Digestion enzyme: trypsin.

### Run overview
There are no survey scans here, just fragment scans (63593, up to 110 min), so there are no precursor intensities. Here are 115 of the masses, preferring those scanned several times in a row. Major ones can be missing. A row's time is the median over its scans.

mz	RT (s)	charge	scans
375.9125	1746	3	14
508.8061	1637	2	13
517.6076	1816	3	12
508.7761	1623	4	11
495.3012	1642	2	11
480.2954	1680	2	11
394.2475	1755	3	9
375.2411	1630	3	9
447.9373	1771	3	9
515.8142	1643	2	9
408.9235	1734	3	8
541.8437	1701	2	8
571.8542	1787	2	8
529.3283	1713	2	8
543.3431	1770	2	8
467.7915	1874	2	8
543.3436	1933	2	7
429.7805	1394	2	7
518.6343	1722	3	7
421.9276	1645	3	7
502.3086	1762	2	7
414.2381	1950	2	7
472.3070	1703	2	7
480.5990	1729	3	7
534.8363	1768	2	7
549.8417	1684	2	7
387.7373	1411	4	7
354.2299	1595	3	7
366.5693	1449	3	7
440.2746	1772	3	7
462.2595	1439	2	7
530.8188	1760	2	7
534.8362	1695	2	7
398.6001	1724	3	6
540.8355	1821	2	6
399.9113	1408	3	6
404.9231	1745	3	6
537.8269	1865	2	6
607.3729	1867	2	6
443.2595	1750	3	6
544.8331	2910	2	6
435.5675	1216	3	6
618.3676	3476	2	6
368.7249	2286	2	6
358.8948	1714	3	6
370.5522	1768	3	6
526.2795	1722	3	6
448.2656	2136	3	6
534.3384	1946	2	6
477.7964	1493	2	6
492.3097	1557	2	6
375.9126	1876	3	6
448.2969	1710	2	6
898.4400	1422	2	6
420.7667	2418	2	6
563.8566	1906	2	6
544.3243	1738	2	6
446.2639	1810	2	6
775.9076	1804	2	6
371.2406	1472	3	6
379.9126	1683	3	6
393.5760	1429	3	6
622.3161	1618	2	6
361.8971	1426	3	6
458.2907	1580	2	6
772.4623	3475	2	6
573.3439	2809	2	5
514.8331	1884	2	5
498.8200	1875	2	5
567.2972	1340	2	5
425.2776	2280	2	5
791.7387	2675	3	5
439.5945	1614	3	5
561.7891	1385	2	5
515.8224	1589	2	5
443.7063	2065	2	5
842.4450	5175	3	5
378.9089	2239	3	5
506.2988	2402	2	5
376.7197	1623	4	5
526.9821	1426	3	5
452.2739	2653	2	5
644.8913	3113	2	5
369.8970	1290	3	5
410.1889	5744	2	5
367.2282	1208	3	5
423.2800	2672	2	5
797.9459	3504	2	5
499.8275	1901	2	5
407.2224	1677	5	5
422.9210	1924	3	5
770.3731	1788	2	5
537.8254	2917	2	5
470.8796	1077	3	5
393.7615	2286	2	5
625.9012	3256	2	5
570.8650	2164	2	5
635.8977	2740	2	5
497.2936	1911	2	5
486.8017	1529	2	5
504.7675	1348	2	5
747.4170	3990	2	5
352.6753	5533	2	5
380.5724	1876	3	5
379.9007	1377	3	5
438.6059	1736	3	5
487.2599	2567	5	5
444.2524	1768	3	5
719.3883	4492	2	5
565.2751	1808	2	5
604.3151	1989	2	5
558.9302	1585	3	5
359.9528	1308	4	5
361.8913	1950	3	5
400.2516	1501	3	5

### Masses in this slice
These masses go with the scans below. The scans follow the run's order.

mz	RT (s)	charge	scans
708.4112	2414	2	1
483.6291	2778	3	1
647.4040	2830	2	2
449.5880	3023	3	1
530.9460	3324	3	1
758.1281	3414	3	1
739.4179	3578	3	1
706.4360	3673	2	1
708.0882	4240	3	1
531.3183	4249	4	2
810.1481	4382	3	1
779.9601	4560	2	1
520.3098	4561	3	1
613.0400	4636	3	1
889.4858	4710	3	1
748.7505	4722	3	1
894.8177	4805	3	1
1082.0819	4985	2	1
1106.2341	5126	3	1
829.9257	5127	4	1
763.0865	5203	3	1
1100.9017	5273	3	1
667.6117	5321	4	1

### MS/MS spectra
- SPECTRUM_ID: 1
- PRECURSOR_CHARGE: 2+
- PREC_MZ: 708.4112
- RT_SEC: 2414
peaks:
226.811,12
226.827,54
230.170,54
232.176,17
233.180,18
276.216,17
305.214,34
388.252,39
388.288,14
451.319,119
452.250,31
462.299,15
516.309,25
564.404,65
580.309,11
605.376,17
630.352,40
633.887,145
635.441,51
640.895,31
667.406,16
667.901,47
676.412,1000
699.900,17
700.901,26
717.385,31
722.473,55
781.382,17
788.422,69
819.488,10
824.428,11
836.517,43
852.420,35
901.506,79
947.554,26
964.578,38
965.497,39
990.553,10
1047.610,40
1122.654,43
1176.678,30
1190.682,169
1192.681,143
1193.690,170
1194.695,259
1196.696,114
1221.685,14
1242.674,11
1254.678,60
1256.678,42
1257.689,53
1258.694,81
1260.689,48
Call: (tmtpro)-M(ox)QNSALK(tmtpro), probability 99%
Peak annotations: 451.319 is y1 | 564.404 is y2 | 635.441 is y3 | 722.473 is y4 | 836.517 is y5 | 964.578 is y6 | 452.250 is b1 | 580.309 is b2 | 781.382 is b4 | 852.420 is b5 | 965.497 is b6 | 819.488 is y5-NH3 | 947.554 is y6-NH3 | 516.309 is b2-CH4SO | 630.352 is b3-CH4SO | 717.385 is b4-CH4SO | 788.422 is b5-CH4SO | 901.506 is b6-CH4SO | 824.428 is a5 | 676.412 is p-CH4SO++ | 699.900 is p-NH3++ | 305.214 is cleaved tag

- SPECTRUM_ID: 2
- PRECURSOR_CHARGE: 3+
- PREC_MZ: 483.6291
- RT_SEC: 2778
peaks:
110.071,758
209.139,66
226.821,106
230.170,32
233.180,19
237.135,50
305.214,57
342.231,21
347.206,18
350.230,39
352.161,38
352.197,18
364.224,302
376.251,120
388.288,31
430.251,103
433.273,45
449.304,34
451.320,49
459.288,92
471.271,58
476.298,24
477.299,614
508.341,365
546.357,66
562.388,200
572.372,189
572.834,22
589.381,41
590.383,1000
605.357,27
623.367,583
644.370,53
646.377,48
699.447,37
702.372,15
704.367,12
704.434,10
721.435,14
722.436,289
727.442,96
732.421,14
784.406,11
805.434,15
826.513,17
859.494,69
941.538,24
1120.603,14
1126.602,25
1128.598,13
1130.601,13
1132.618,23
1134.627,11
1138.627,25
Call: (tmtpro)-ATIHVDGK(tmtpro), probability 99%
Peak annotations: 451.320 is y1 | 508.341 is y2 | 623.367 is y3 | 722.436 is y4 | 859.494 is y5 | 430.251 is y5++ | 376.251 is b1 | 477.299 is b2 | 590.383 is b3 | 727.442 is b4 | 364.224 is b4++ | 826.513 is b5 | 941.538 is b6 | 471.271 is b6++ | 605.357 is y3-H2O | 459.288 is b2-H2O | 572.372 is b3-H2O | 449.304 is a2 | 562.388 is a3 | 699.447 is a4 | 209.139 is internal HV-CO | 237.135 is internal HV | 352.161 is internal HVD | 352.197 is internal TIH | 110.071 is Imm-H | 305.214 is cleaved tag

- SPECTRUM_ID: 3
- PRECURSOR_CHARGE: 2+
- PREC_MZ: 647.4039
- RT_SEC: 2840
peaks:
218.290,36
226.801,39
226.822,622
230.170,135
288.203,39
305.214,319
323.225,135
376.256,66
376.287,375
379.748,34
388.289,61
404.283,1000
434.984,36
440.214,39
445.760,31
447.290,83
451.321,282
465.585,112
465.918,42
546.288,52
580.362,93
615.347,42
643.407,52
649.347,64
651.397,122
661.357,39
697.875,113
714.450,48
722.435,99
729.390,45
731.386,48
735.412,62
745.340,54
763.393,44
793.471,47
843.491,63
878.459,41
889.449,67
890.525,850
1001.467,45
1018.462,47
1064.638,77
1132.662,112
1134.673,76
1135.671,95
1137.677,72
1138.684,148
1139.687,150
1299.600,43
Call: (tmtpro)-VPAAAEK(tmtpro), probability 99%
Peak annotations: 451.321 is y1 | 580.362 is y2 | 651.397 is y3 | 722.435 is y4 | 793.471 is y5 | 890.525 is y6 | 404.283 is b1 | 643.407 is b4 | 714.450 is b5 | 843.491 is b6 | 376.287 is a1 | 440.214 is internal PAAAE | 305.214 is cleaved tag

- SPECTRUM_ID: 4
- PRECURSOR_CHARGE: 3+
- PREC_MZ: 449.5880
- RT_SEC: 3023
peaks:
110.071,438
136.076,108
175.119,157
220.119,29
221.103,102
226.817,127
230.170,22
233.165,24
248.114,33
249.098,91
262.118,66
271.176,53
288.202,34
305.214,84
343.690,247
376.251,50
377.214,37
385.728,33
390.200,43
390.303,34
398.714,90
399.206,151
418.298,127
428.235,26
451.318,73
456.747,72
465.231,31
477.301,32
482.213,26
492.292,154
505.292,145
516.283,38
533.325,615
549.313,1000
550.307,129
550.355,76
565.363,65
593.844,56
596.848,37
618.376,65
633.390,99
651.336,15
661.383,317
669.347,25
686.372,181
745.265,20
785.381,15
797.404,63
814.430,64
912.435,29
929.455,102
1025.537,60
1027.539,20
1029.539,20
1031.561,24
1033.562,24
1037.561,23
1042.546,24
Call: (tmtpro)-LDQHGGFIR, probability 99%
Peak annotations: 175.119 is y1 | 288.202 is y2 | 492.292 is y4 | 549.313 is y5 | 686.372 is y6 | 343.690 is y6++ | 814.430 is y7 | 929.455 is y8 | 465.231 is y8++ | 418.298 is b1 | 533.325 is b2 | 661.383 is b3 | 428.235 is b5++ | 456.747 is b6++ | 271.176 is y2-NH3 | 669.347 is y6-NH3 | 797.404 is y7-NH3 | 399.206 is y7-NH3++ | 912.435 is y8-NH3 | 390.303 is a1 | 633.390 is a3 | 262.118 is internal GGF | 110.071 is Imm-H | 305.214 is cleaved tag

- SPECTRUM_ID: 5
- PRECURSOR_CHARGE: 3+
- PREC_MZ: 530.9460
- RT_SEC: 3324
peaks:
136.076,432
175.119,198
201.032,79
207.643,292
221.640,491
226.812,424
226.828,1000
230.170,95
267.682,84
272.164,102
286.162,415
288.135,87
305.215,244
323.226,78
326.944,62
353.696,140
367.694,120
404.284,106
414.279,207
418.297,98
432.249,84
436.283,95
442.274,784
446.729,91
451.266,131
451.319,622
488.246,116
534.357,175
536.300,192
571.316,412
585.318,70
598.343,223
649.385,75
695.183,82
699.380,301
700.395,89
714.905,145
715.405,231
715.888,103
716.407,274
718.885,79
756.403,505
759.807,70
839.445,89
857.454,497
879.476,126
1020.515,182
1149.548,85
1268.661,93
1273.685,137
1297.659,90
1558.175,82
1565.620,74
Call: (tmtpro)-HEYTGTFYLR, probability 99%
Peak annotations: 175.119 is y1 | 451.266 is y3 | 699.380 is y5 | 756.403 is y6 | 857.454 is y7 | 1020.515 is y8 | 1149.548 is y9 | 442.274 is b1 | 221.640 is b1++ | 571.316 is b2 | 286.162 is b2++ | 367.694 is b3++ | 446.729 is b5++ | 839.445 is y7-H2O | 488.246 is b6-H2O++ | 414.279 is a1 | 136.076 is Imm-Y | 305.215 is cleaved tag

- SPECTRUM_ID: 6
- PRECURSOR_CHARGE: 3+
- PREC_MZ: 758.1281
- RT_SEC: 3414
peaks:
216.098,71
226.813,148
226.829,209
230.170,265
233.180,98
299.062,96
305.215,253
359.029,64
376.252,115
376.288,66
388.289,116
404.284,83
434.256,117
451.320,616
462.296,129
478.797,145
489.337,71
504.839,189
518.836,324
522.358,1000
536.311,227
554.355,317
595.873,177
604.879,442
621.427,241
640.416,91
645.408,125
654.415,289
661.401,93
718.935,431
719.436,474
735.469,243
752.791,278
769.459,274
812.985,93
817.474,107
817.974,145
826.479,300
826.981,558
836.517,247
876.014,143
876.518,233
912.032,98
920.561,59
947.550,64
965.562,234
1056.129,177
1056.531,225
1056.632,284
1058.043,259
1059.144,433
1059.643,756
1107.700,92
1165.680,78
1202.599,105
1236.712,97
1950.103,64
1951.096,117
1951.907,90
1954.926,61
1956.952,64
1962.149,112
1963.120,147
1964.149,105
Call: (tmtpro)-EK(tmtpro)GIATVETNVAK(tmtpro), probability 99%
Peak annotations: 451.320 is y1 | 522.358 is y2 | 621.427 is y3 | 735.469 is y4 | 836.517 is y5 | 965.562 is y6 | 1165.680 is y8 | 1236.712 is y9 | 434.256 is b1 | 462.296 is b3++ | 518.836 is b4++ | 1107.700 is b5 | 554.355 is b5++ | 604.879 is b6++ | 654.415 is b7++ | 718.935 is b8++ | 769.459 is b9++ | 826.479 is b10++ | 876.014 is b11++ | 947.550 is y6-H2O | 595.873 is b6-H2O++ | 645.408 is b7-H2O++ | 817.474 is b10-H2O++ | 817.974 is b10-NH3++ | 216.098 is internal TN | 305.215 is cleaved tag | 719.436 is b8++ 13C | 826.981 is b10++ 13C | 876.518 is b11++ 13C

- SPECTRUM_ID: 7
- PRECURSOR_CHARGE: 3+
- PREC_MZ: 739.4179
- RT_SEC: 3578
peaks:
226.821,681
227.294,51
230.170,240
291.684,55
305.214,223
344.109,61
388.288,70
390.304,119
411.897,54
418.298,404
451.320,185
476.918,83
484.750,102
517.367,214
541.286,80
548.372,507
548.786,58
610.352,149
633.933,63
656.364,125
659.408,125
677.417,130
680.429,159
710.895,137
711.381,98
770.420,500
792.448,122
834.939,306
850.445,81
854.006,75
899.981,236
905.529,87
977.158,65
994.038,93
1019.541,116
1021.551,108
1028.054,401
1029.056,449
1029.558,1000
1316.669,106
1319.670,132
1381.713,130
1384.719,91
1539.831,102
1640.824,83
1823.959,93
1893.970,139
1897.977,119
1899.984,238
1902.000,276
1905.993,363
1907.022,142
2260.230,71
Call: (tmtpro)-LVYSTETGRIDEPK(tmtpro), probability 99%
Peak annotations: 451.320 is y1 | 548.372 is y2 | 677.417 is y3 | 792.448 is y4 | 905.529 is y5 | 610.352 is y8++ | 850.445 is y12++ | 899.981 is y13++ | 418.298 is b1 | 517.367 is b2 | 680.429 is b3 | 656.364 is b9++ | 1539.831 is b11 | 770.420 is b11++ | 834.939 is b12++ | 659.408 is y3-H2O | 390.304 is a1 | 305.214 is cleaved tag

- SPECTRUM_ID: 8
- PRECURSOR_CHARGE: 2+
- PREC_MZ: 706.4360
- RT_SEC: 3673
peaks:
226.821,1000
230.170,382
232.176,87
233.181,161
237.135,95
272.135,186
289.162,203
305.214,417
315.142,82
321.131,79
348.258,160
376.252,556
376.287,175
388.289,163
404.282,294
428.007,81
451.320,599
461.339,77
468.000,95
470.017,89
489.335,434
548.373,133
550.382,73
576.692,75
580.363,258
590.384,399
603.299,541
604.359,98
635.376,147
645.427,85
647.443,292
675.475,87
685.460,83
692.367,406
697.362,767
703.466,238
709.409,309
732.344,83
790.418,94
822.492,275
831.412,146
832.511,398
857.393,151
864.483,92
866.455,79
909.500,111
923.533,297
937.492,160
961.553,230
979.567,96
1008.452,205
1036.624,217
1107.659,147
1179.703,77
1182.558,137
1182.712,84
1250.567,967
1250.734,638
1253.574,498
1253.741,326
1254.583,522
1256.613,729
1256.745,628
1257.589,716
Call: (tmtpro)-ALTLEEK(tmtpro), probability 99%
Peak annotations: 451.320 is y1 | 580.363 is y2 | 709.409 is y3 | 822.492 is y4 | 923.533 is y5 | 1036.624 is y6 | 376.252 is b1 | 489.335 is b2 | 590.384 is b3 | 703.466 is b4 | 832.511 is b5 | 961.553 is b6 | 685.460 is b4-H2O | 348.258 is a1 | 461.339 is a2 | 675.475 is a4 | 305.214 is cleaved tag

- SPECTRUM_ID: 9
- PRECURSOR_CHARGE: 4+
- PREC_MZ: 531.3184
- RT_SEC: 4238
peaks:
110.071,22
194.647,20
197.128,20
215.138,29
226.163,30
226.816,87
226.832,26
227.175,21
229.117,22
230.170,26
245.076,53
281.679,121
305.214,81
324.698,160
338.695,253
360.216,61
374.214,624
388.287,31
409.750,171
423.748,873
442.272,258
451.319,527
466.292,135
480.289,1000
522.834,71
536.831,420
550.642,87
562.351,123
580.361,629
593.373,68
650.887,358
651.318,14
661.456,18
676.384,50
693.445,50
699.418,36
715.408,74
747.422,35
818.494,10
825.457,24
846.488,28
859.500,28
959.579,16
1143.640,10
Call: (tmtpro)-HPHAVLLLDEIEK(tmtpro), probability 99%
Peak annotations: 451.319 is y1 | 226.163 is y1++ | 580.361 is y2 | 693.445 is y3 | 442.272 is b1 | 676.384 is b3 | 338.695 is b3++ | 747.422 is b4 | 374.214 is b4++ | 846.488 is b5 | 423.748 is b5++ | 959.579 is b6 | 480.289 is b6++ | 536.831 is b7++ | 593.373 is b8++ | 650.887 is b9++ | 715.408 is b10++ | 562.351 is y2-H2O | 281.679 is y2-H2O++ | 818.494 is a5 | 227.175 is internal LL | 229.117 is internal LD | 245.076 is internal DE | 110.071 is Imm-H | 305.214 is cleaved tag

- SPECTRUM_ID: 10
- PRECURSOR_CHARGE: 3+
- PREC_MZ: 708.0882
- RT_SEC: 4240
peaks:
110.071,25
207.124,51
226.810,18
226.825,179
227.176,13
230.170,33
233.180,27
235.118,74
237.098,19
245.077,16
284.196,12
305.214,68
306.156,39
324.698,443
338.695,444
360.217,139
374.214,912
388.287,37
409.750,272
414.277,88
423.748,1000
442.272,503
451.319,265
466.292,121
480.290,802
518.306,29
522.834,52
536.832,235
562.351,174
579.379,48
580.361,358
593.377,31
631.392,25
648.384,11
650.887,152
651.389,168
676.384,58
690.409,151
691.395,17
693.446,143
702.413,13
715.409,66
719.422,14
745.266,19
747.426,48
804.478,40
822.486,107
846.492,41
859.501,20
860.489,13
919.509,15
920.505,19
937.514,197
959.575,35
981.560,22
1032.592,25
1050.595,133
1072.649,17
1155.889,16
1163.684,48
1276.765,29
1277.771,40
The same neutral mass as scan 9, at another charge and at about the same time. The peaks in common include scan 9's b6++, b7++, b8++, b9++, b10++, y1, y2 and y3.
Call: (tmtpro)-HPHAVLLLDEIEK(tmtpro), probability 99%
Peak annotations: 451.319 is y1 | 580.361 is y2 | 693.446 is y3 | 822.486 is y4 | 937.514 is y5 | 1050.595 is y6 | 1163.684 is y7 | 1276.765 is y8 | 442.272 is b1 | 676.384 is b3 | 338.695 is b3++ | 747.426 is b4 | 374.214 is b4++ | 846.492 is b5 | 423.748 is b5++ | 959.575 is b6 | 480.290 is b6++ | 1072.649 is b7 | 536.832 is b7++ | 593.377 is b8++ | 650.887 is b9++ | 715.409 is b10++ | 562.351 is y2-H2O | 804.478 is y4-H2O | 919.509 is y5-H2O | 1032.592 is y6-H2O | 414.277 is a1 | 648.384 is a3 | 719.422 is a4 | 702.413 is p-NH3+++ | 207.124 is internal PH-CO | 227.176 is internal LL | 235.118 is internal PH | 245.077 is internal DE | 284.196 is internal AVL | 306.156 is internal PHA | 518.306 is internal PHAVL | 631.392 is internal PHAVLL | 110.071 is Imm-H | 305.214 is cleaved tag | 651.389 is b9++ 13C | 1277.771 is y8 13C

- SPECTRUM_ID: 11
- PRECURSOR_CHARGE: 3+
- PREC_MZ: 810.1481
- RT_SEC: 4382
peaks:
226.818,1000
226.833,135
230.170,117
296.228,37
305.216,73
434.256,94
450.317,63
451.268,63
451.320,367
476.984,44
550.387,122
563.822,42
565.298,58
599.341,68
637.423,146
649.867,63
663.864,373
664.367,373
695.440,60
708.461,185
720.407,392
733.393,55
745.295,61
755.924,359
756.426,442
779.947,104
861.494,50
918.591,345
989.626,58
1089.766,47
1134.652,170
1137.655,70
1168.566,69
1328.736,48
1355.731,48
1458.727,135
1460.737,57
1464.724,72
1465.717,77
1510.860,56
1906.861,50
Call: (tmtpro)-EMK(tmtpro)EAELAPLASVK(tmtpro), probability 99%
Peak annotations: 451.320 is y1 | 550.387 is y2 | 637.423 is y3 | 708.461 is y4 | 918.591 is y6 | 989.626 is y7 | 434.256 is b1 | 565.298 is b2 | 563.822 is b4++ | 599.341 is b5++ | 663.864 is b6++ | 720.407 is b7++ | 755.924 is b8++ | 305.216 is cleaved tag | 664.367 is b6++ 13C | 756.426 is b8++ 13C

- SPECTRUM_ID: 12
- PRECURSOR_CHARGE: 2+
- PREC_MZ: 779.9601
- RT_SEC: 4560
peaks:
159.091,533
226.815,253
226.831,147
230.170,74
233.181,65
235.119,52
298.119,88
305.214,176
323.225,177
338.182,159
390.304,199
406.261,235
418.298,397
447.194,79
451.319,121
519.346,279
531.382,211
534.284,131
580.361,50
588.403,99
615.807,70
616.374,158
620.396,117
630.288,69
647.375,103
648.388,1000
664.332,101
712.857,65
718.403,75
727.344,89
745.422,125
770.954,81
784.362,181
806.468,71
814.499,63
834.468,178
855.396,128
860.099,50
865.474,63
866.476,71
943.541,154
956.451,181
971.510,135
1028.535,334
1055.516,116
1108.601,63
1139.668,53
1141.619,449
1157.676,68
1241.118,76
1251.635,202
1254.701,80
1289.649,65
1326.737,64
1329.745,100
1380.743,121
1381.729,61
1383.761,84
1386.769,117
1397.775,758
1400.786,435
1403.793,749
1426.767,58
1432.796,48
Call: (tmtpro)-ILGPEELTLNR, probability 99%
Peak annotations: 616.374 is y5 | 745.422 is y6 | 971.510 is y8 | 1028.535 is y9 | 1141.619 is y10 | 418.298 is b1 | 531.382 is b2 | 588.403 is b3 | 814.499 is b5 | 943.541 is b6 | 1157.676 is b8 | 1139.668 is b8-H2O | 390.304 is a1 | 770.954 is p-H2O++ | 305.214 is cleaved tag

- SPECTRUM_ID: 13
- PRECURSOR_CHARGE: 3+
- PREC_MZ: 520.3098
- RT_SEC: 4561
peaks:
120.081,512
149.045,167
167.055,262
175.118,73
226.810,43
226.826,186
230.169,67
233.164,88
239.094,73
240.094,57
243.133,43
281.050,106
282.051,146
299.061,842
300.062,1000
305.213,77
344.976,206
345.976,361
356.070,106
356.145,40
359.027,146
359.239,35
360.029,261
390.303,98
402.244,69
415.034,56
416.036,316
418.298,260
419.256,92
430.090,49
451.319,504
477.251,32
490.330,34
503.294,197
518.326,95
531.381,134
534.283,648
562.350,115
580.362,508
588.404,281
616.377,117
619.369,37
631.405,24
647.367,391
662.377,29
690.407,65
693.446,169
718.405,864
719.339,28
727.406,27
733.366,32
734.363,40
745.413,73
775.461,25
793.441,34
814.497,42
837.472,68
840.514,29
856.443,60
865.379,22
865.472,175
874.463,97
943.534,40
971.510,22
The same neutral mass as scan 12, at another charge and at about the same time. The peaks in common include that scan's b1, b2, b3, b5, b6, y5, y6 and y8.
Call: (tmtpro)-ILGPEELTLNR, probability 90%
Peak annotations: 175.118 is y1 | 402.244 is y3 | 503.294 is y4 | 616.377 is y5 | 745.413 is y6 | 874.463 is y7 | 971.510 is y8 | 418.298 is b1 | 531.381 is b2 | 588.404 is b3 | 814.497 is b5 | 943.534 is b6 | 727.406 is y6-H2O | 856.443 is y7-H2O | 477.251 is y8-H2O++ | 390.303 is a1 | 305.213 is cleaved tag
Probable second peptide in the scan: (tmtpro)-NDLAFLEK(tmtpro), 3+, precursor 519.98. Ions: 451.319 is y1 | 534.283 is b2 | 580.362 is y2 | 647.367 is b3 | 693.446 is y3 | 718.405 is b4 | 840.514 is y4 | 865.472 is b5

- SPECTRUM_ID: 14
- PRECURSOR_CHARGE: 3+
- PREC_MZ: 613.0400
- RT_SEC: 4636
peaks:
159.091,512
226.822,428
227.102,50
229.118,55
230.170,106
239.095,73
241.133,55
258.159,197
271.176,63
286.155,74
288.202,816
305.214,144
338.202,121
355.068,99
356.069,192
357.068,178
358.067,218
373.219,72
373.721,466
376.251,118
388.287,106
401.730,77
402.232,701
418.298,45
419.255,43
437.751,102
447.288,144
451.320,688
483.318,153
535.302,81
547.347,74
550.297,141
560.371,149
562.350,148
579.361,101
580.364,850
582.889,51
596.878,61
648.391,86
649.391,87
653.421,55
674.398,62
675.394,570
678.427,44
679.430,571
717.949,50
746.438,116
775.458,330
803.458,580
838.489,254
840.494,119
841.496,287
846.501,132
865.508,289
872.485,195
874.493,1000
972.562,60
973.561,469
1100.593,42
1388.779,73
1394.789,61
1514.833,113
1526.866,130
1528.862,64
Call: (tmtpro)-K(tmtpro)IDQVLEN(deam)IR, probability 75%
Peak annotations: 288.202 is y2 | 872.485 is y7 | 1100.593 is y9 | 483.318 is b3++ | 547.347 is b4++ | 596.878 is b5++ | 653.421 is b6++ | 717.949 is b7++ | 775.458 is b8++ | 271.176 is y2-NH3 | 305.214 is cleaved tag

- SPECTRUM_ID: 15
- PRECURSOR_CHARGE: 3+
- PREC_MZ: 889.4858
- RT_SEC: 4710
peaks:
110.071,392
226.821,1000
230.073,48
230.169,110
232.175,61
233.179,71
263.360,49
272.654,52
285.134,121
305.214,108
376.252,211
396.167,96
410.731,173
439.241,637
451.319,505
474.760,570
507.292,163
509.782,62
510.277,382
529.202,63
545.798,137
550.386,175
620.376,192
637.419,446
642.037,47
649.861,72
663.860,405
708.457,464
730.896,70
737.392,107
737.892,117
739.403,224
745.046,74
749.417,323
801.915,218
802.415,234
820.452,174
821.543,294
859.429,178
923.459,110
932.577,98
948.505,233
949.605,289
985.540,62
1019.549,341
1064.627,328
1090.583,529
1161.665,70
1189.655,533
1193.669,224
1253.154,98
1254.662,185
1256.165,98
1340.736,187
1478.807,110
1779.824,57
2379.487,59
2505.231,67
Call: (tmtpro)-AMIEAGAAAVHFEDQLASVK(tmtpro), probability 99%
Peak annotations: 451.319 is y1 | 550.386 is y2 | 637.419 is y3 | 708.457 is y4 | 821.543 is y5 | 949.605 is y6 | 1064.627 is y7 | 1193.669 is y8 | 1340.736 is y9 | 739.403 is y10++ | 376.252 is b1 | 507.292 is b2 | 620.376 is b3 | 749.417 is b4 | 820.452 is b5 | 948.505 is b7 | 1019.549 is b8 | 1090.583 is b9 | 1189.655 is b10 | 663.860 is b11++ | 737.392 is b12++ | 801.915 is b13++ | 859.429 is b14++ | 923.459 is b15++ | 932.577 is y6-NH3 | 1161.665 is a10 | 285.134 is internal HF | 529.202 is internal HFED | 110.071 is Imm-H | 305.214 is cleaved tag | 737.892 is b12++ 13C | 802.415 is b13++ 13C

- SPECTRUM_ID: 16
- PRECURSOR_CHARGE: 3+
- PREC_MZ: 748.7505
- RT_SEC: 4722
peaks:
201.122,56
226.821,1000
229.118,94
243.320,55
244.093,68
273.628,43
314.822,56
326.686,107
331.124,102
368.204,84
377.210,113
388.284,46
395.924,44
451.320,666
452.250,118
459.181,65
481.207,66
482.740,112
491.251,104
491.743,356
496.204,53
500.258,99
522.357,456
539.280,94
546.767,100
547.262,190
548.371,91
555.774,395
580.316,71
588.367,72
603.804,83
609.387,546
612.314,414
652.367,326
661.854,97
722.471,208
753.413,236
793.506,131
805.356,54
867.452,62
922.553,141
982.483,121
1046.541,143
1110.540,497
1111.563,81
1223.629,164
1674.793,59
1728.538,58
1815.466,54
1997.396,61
Call: (tmtpro)-M(ox)SLTNDQIVEALSAK(tmtpro), probability 99%
Peak annotations: 451.320 is y1 | 522.357 is y2 | 609.387 is y3 | 722.471 is y4 | 793.506 is y5 | 922.553 is y6 | 452.250 is b1 | 539.280 is b2 | 652.367 is b3 | 753.413 is b4 | 867.452 is b5 | 982.483 is b6 | 1110.540 is b7 | 1223.629 is b8 | 588.367 is b3-CH4SO | 1046.541 is b7-CH4SO | 201.122 is internal SL | 229.118 is internal VE | 244.093 is internal DQ | 331.124 is internal TND | 459.181 is internal TNDQ

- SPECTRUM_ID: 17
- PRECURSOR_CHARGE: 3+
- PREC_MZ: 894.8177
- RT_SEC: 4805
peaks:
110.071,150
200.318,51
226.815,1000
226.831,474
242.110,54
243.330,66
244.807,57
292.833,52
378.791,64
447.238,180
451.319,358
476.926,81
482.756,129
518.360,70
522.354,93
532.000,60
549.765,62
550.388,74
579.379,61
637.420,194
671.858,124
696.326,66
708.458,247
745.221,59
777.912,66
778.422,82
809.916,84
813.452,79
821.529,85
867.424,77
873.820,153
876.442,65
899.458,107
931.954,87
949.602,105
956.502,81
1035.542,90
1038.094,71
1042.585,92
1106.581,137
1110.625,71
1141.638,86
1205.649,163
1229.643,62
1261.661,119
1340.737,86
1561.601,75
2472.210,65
Call: (tmtpro)-SMIEAGAAAVHFEDQLASVK(tmtpro), probability 85%
Peak annotations: 451.319 is y1 | 550.388 is y2 | 637.420 is y3 | 708.458 is y4 | 949.602 is y6 | 1340.737 is y9 | 1035.542 is b8 | 1106.581 is b9 | 1205.649 is b10 | 671.858 is b11++ | 809.916 is b13++ | 867.424 is b14++ | 110.071 is Imm-H

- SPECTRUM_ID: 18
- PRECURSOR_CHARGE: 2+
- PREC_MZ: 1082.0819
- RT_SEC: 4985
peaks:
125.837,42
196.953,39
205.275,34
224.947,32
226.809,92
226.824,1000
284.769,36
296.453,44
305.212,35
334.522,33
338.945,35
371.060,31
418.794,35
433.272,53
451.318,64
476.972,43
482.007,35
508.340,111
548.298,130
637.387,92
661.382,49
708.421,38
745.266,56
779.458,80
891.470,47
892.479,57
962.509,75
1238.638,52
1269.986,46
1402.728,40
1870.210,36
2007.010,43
Call: (tmtpro)-QDLTEAFQFAAEGK(tmtpro), probability 99%
Peak annotations: 451.318 is y1 | 508.340 is y2 | 637.387 is y3 | 708.421 is y4 | 779.458 is y5 | 433.272 is b1 | 548.298 is b2 | 661.382 is b3 | 891.470 is b5 | 962.509 is b6 | 305.212 is cleaved tag

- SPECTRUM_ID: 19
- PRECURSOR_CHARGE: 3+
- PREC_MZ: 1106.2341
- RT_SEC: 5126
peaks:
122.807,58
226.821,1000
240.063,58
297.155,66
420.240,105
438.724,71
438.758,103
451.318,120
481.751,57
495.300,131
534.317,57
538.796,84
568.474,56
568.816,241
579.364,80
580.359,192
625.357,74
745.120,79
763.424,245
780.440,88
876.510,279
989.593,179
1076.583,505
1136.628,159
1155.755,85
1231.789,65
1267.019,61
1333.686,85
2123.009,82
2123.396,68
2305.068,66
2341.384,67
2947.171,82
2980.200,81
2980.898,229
Call: (tmtpro)-TQTGALIM(ox)IFDSADGAADAAPAQAEEK(tmtpro), probability 90%
Peak annotations: 451.318 is y1 | 580.359 is y2 | 780.440 is y4 | 1076.583 is y7 | 538.796 is y7++ | 1333.686 is y10 | 534.317 is b2 | 763.424 is b5 | 876.510 is b6 | 989.593 is b7 | 1136.628 is b8 | 481.751 is y6-NH3++ | 297.155 is internal PAQ

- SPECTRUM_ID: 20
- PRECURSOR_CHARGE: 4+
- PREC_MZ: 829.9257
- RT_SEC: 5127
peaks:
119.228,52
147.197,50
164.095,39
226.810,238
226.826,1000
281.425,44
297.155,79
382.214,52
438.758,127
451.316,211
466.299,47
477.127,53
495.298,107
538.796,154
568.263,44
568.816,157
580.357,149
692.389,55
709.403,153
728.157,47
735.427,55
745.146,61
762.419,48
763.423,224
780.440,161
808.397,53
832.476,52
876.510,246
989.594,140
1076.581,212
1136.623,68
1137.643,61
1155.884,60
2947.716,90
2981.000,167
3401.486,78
The same neutral mass as scan 19, in a different charge state and at about the same time. The peaks in common include scan 19's b6, b7, b8, y1, y2, y4, y7 and y7++.
Call: (tmtpro)-TQTGALIM(ox)IFDSADGAADAAPAQAEEK(tmtpro), probability 90%
Peak annotations: 451.316 is y1 | 580.357 is y2 | 709.403 is y3 | 780.440 is y4 | 1076.581 is y7 | 538.796 is y7++ | 692.389 is b4 | 763.423 is b5 | 876.510 is b6 | 989.594 is b7 | 1136.623 is b8 | 762.419 is y4-H2O | 382.214 is y4-NH3++ | 735.427 is a5 | 297.155 is internal PAQ

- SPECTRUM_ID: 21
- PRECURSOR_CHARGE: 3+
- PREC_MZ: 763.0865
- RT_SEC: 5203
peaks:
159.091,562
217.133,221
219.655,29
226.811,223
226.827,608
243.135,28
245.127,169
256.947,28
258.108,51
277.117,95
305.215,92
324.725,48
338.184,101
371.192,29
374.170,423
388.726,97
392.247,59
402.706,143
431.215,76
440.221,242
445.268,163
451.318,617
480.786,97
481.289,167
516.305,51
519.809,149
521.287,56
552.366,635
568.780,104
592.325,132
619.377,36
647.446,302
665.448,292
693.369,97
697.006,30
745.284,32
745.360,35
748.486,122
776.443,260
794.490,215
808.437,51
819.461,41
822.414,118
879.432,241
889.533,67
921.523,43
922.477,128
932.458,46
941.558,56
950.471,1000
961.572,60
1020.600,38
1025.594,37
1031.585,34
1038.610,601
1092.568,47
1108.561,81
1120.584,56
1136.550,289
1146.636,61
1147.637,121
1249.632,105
Call: (tmtpro)-SEATEGAWIPFEITK(tmtpro), probability 99%
Peak annotations: 451.318 is y1 | 552.366 is y2 | 665.448 is y3 | 794.490 is y4 | 941.558 is y5 | 1038.610 is y6 | 519.809 is y6++ | 392.247 is b1 | 521.287 is b2 | 592.325 is b3 | 693.369 is b4 | 822.414 is b5 | 879.432 is b6 | 950.471 is b7 | 1136.550 is b8 | 1249.632 is b9 | 1020.600 is y6-H2O | 932.458 is b7-H2O | 922.477 is a7 | 1108.561 is a8 | 217.133 is internal PF-CO | 243.135 is internal EI | 245.127 is internal PF | 258.108 is internal EGA | 277.117 is internal FE | 374.170 is internal PFE | 159.091 is Imm-W | 305.215 is cleaved tag

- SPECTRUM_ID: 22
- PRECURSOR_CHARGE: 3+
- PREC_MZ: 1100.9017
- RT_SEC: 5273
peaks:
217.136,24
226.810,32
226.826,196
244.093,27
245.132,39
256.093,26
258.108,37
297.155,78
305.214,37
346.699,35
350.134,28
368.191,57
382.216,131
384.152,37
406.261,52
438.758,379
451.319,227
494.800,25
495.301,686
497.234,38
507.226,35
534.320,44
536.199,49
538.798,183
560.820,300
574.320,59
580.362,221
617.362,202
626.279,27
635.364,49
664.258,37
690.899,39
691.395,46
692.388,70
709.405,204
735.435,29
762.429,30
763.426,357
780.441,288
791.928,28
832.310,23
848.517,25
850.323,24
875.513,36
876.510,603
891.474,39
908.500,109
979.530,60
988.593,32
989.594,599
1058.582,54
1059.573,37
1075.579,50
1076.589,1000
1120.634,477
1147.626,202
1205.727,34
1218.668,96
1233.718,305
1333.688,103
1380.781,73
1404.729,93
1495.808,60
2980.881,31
Relative to scan 20, the neutral mass is about 15.99 Da lighter. Shared peaks include scan 20's b6, b7, y1, y2, y3, y4, y7 and y7++. Shifted by that mass: scan 20's b8 to 1120.634.
Call: (tmtpro)-TQTGALIMIFDSADGAADAAPAQAEEK(tmtpro), probability 99%
Peak annotations: 451.319 is y1 | 580.362 is y2 | 709.405 is y3 | 780.441 is y4 | 908.500 is y5 | 979.530 is y6 | 1076.589 is y7 | 538.798 is y7++ | 1147.626 is y8 | 574.320 is y8++ | 1218.668 is y9 | 1333.688 is y10 | 1404.729 is y11 | 406.261 is b1 | 534.320 is b2 | 635.364 is b3 | 692.388 is b4 | 763.426 is b5 | 876.510 is b6 | 989.594 is b7 | 1120.634 is b8 | 1233.718 is b9 | 1380.781 is b10 | 1495.808 is b11 | 691.395 is y3-H2O | 762.429 is y4-H2O | 891.474 is y5-NH3 | 1058.582 is y7-H2O | 617.362 is b3-H2O | 735.435 is a5 | 848.517 is a6 | 1205.727 is a9 | 217.136 is internal IM-CO | 244.093 is internal ADG | 245.132 is internal IM | 258.108 is internal AAD | 297.155 is internal PAQ | 350.134 is internal FDS | 368.191 is internal APAQ | 497.234 is internal PAQAE | 507.226 is internal MIFD | 626.279 is internal PAQAEE | 305.214 is cleaved tag

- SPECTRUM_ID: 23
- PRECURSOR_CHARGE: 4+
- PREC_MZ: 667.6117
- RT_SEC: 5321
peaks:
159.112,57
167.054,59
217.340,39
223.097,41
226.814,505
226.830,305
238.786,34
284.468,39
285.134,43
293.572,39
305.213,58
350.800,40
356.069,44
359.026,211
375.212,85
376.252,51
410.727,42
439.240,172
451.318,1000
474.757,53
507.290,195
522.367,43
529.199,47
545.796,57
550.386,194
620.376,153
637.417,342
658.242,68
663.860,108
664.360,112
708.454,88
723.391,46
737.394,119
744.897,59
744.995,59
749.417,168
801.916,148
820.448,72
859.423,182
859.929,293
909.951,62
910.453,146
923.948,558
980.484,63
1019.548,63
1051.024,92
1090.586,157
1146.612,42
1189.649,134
Compared with scan 15, the neutral mass is about 0.98 Da heavier. The peaks in common include scan 15's b11++, b12++, b13++, b14++, y1, y2, y3 and y4. Moved by the same mass, divided by the ion's charge: that scan's b15++ to 923.948.
Call: (tmtpro)-AMIEAGAAAVHFEDQ(deam)LASVK(tmtpro), probability 98%
Peak annotations: 451.318 is y1 | 550.386 is y2 | 637.417 is y3 | 708.454 is y4 | 376.252 is b1 | 507.290 is b2 | 620.376 is b3 | 749.417 is b4 | 820.448 is b5 | 1019.548 is b8 | 1090.586 is b9 | 1189.649 is b10 | 663.860 is b11++ | 737.394 is b12++ | 801.916 is b13++ | 859.423 is b14++ | 923.948 is b15++ | 980.484 is b16++ | 285.134 is internal HF | 529.199 is internal HFED | 305.213 is cleaved tag | 664.360 is b11++ 13C | 859.929 is b14++ 13C

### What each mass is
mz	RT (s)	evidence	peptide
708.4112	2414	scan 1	(tmtpro)-M(ox)QNSALK(tmtpro)
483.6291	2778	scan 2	(tmtpro)-ATIHVDGK(tmtpro)
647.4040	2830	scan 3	(tmtpro)-VPAAAEK(tmtpro)
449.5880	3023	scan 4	(tmtpro)-LDQHGGFIR
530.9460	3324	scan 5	(tmtpro)-HEYTGTFYLR
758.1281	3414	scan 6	(tmtpro)-EK(tmtpro)GIATVETNVAK(tmtpro)
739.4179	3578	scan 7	(tmtpro)-LVYSTETGRIDEPK(tmtpro)
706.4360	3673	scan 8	(tmtpro)-ALTLEEK(tmtpro)
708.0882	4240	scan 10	(tmtpro)-HPHAVLLLDEIEK(tmtpro)
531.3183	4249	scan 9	(tmtpro)-HPHAVLLLDEIEK(tmtpro)
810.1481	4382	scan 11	(tmtpro)-EMK(tmtpro)EAELAPLASVK(tmtpro)
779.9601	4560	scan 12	(tmtpro)-ILGPEELTLNR
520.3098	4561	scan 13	(tmtpro)-ILGPEELTLNR
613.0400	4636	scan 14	(tmtpro)-K(tmtpro)IDQVLEN(deam)IR (uncertain)
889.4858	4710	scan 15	(tmtpro)-AMIEAGAAAVHFEDQLASVK(tmtpro)
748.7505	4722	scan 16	(tmtpro)-M(ox)SLTNDQIVEALSAK(tmtpro)
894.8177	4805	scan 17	(tmtpro)-SMIEAGAAAVHFEDQLASVK(tmtpro)
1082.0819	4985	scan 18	(tmtpro)-QDLTEAFQFAAEGK(tmtpro)
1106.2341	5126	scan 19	(tmtpro)-TQTGALIM(ox)IFDSADGAADAAPAQAEEK(tmtpro)
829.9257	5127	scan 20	(tmtpro)-TQTGALIM(ox)IFDSADGAADAAPAQAEEK(tmtpro)
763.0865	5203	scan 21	(tmtpro)-SEATEGAWIPFEITK(tmtpro)
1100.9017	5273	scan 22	(tmtpro)-TQTGALIMIFDSADGAADAAPAQAEEK(tmtpro)
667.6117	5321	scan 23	(tmtpro)-AMIEAGAAAVHFEDQ(deam)LASVK(tmtpro)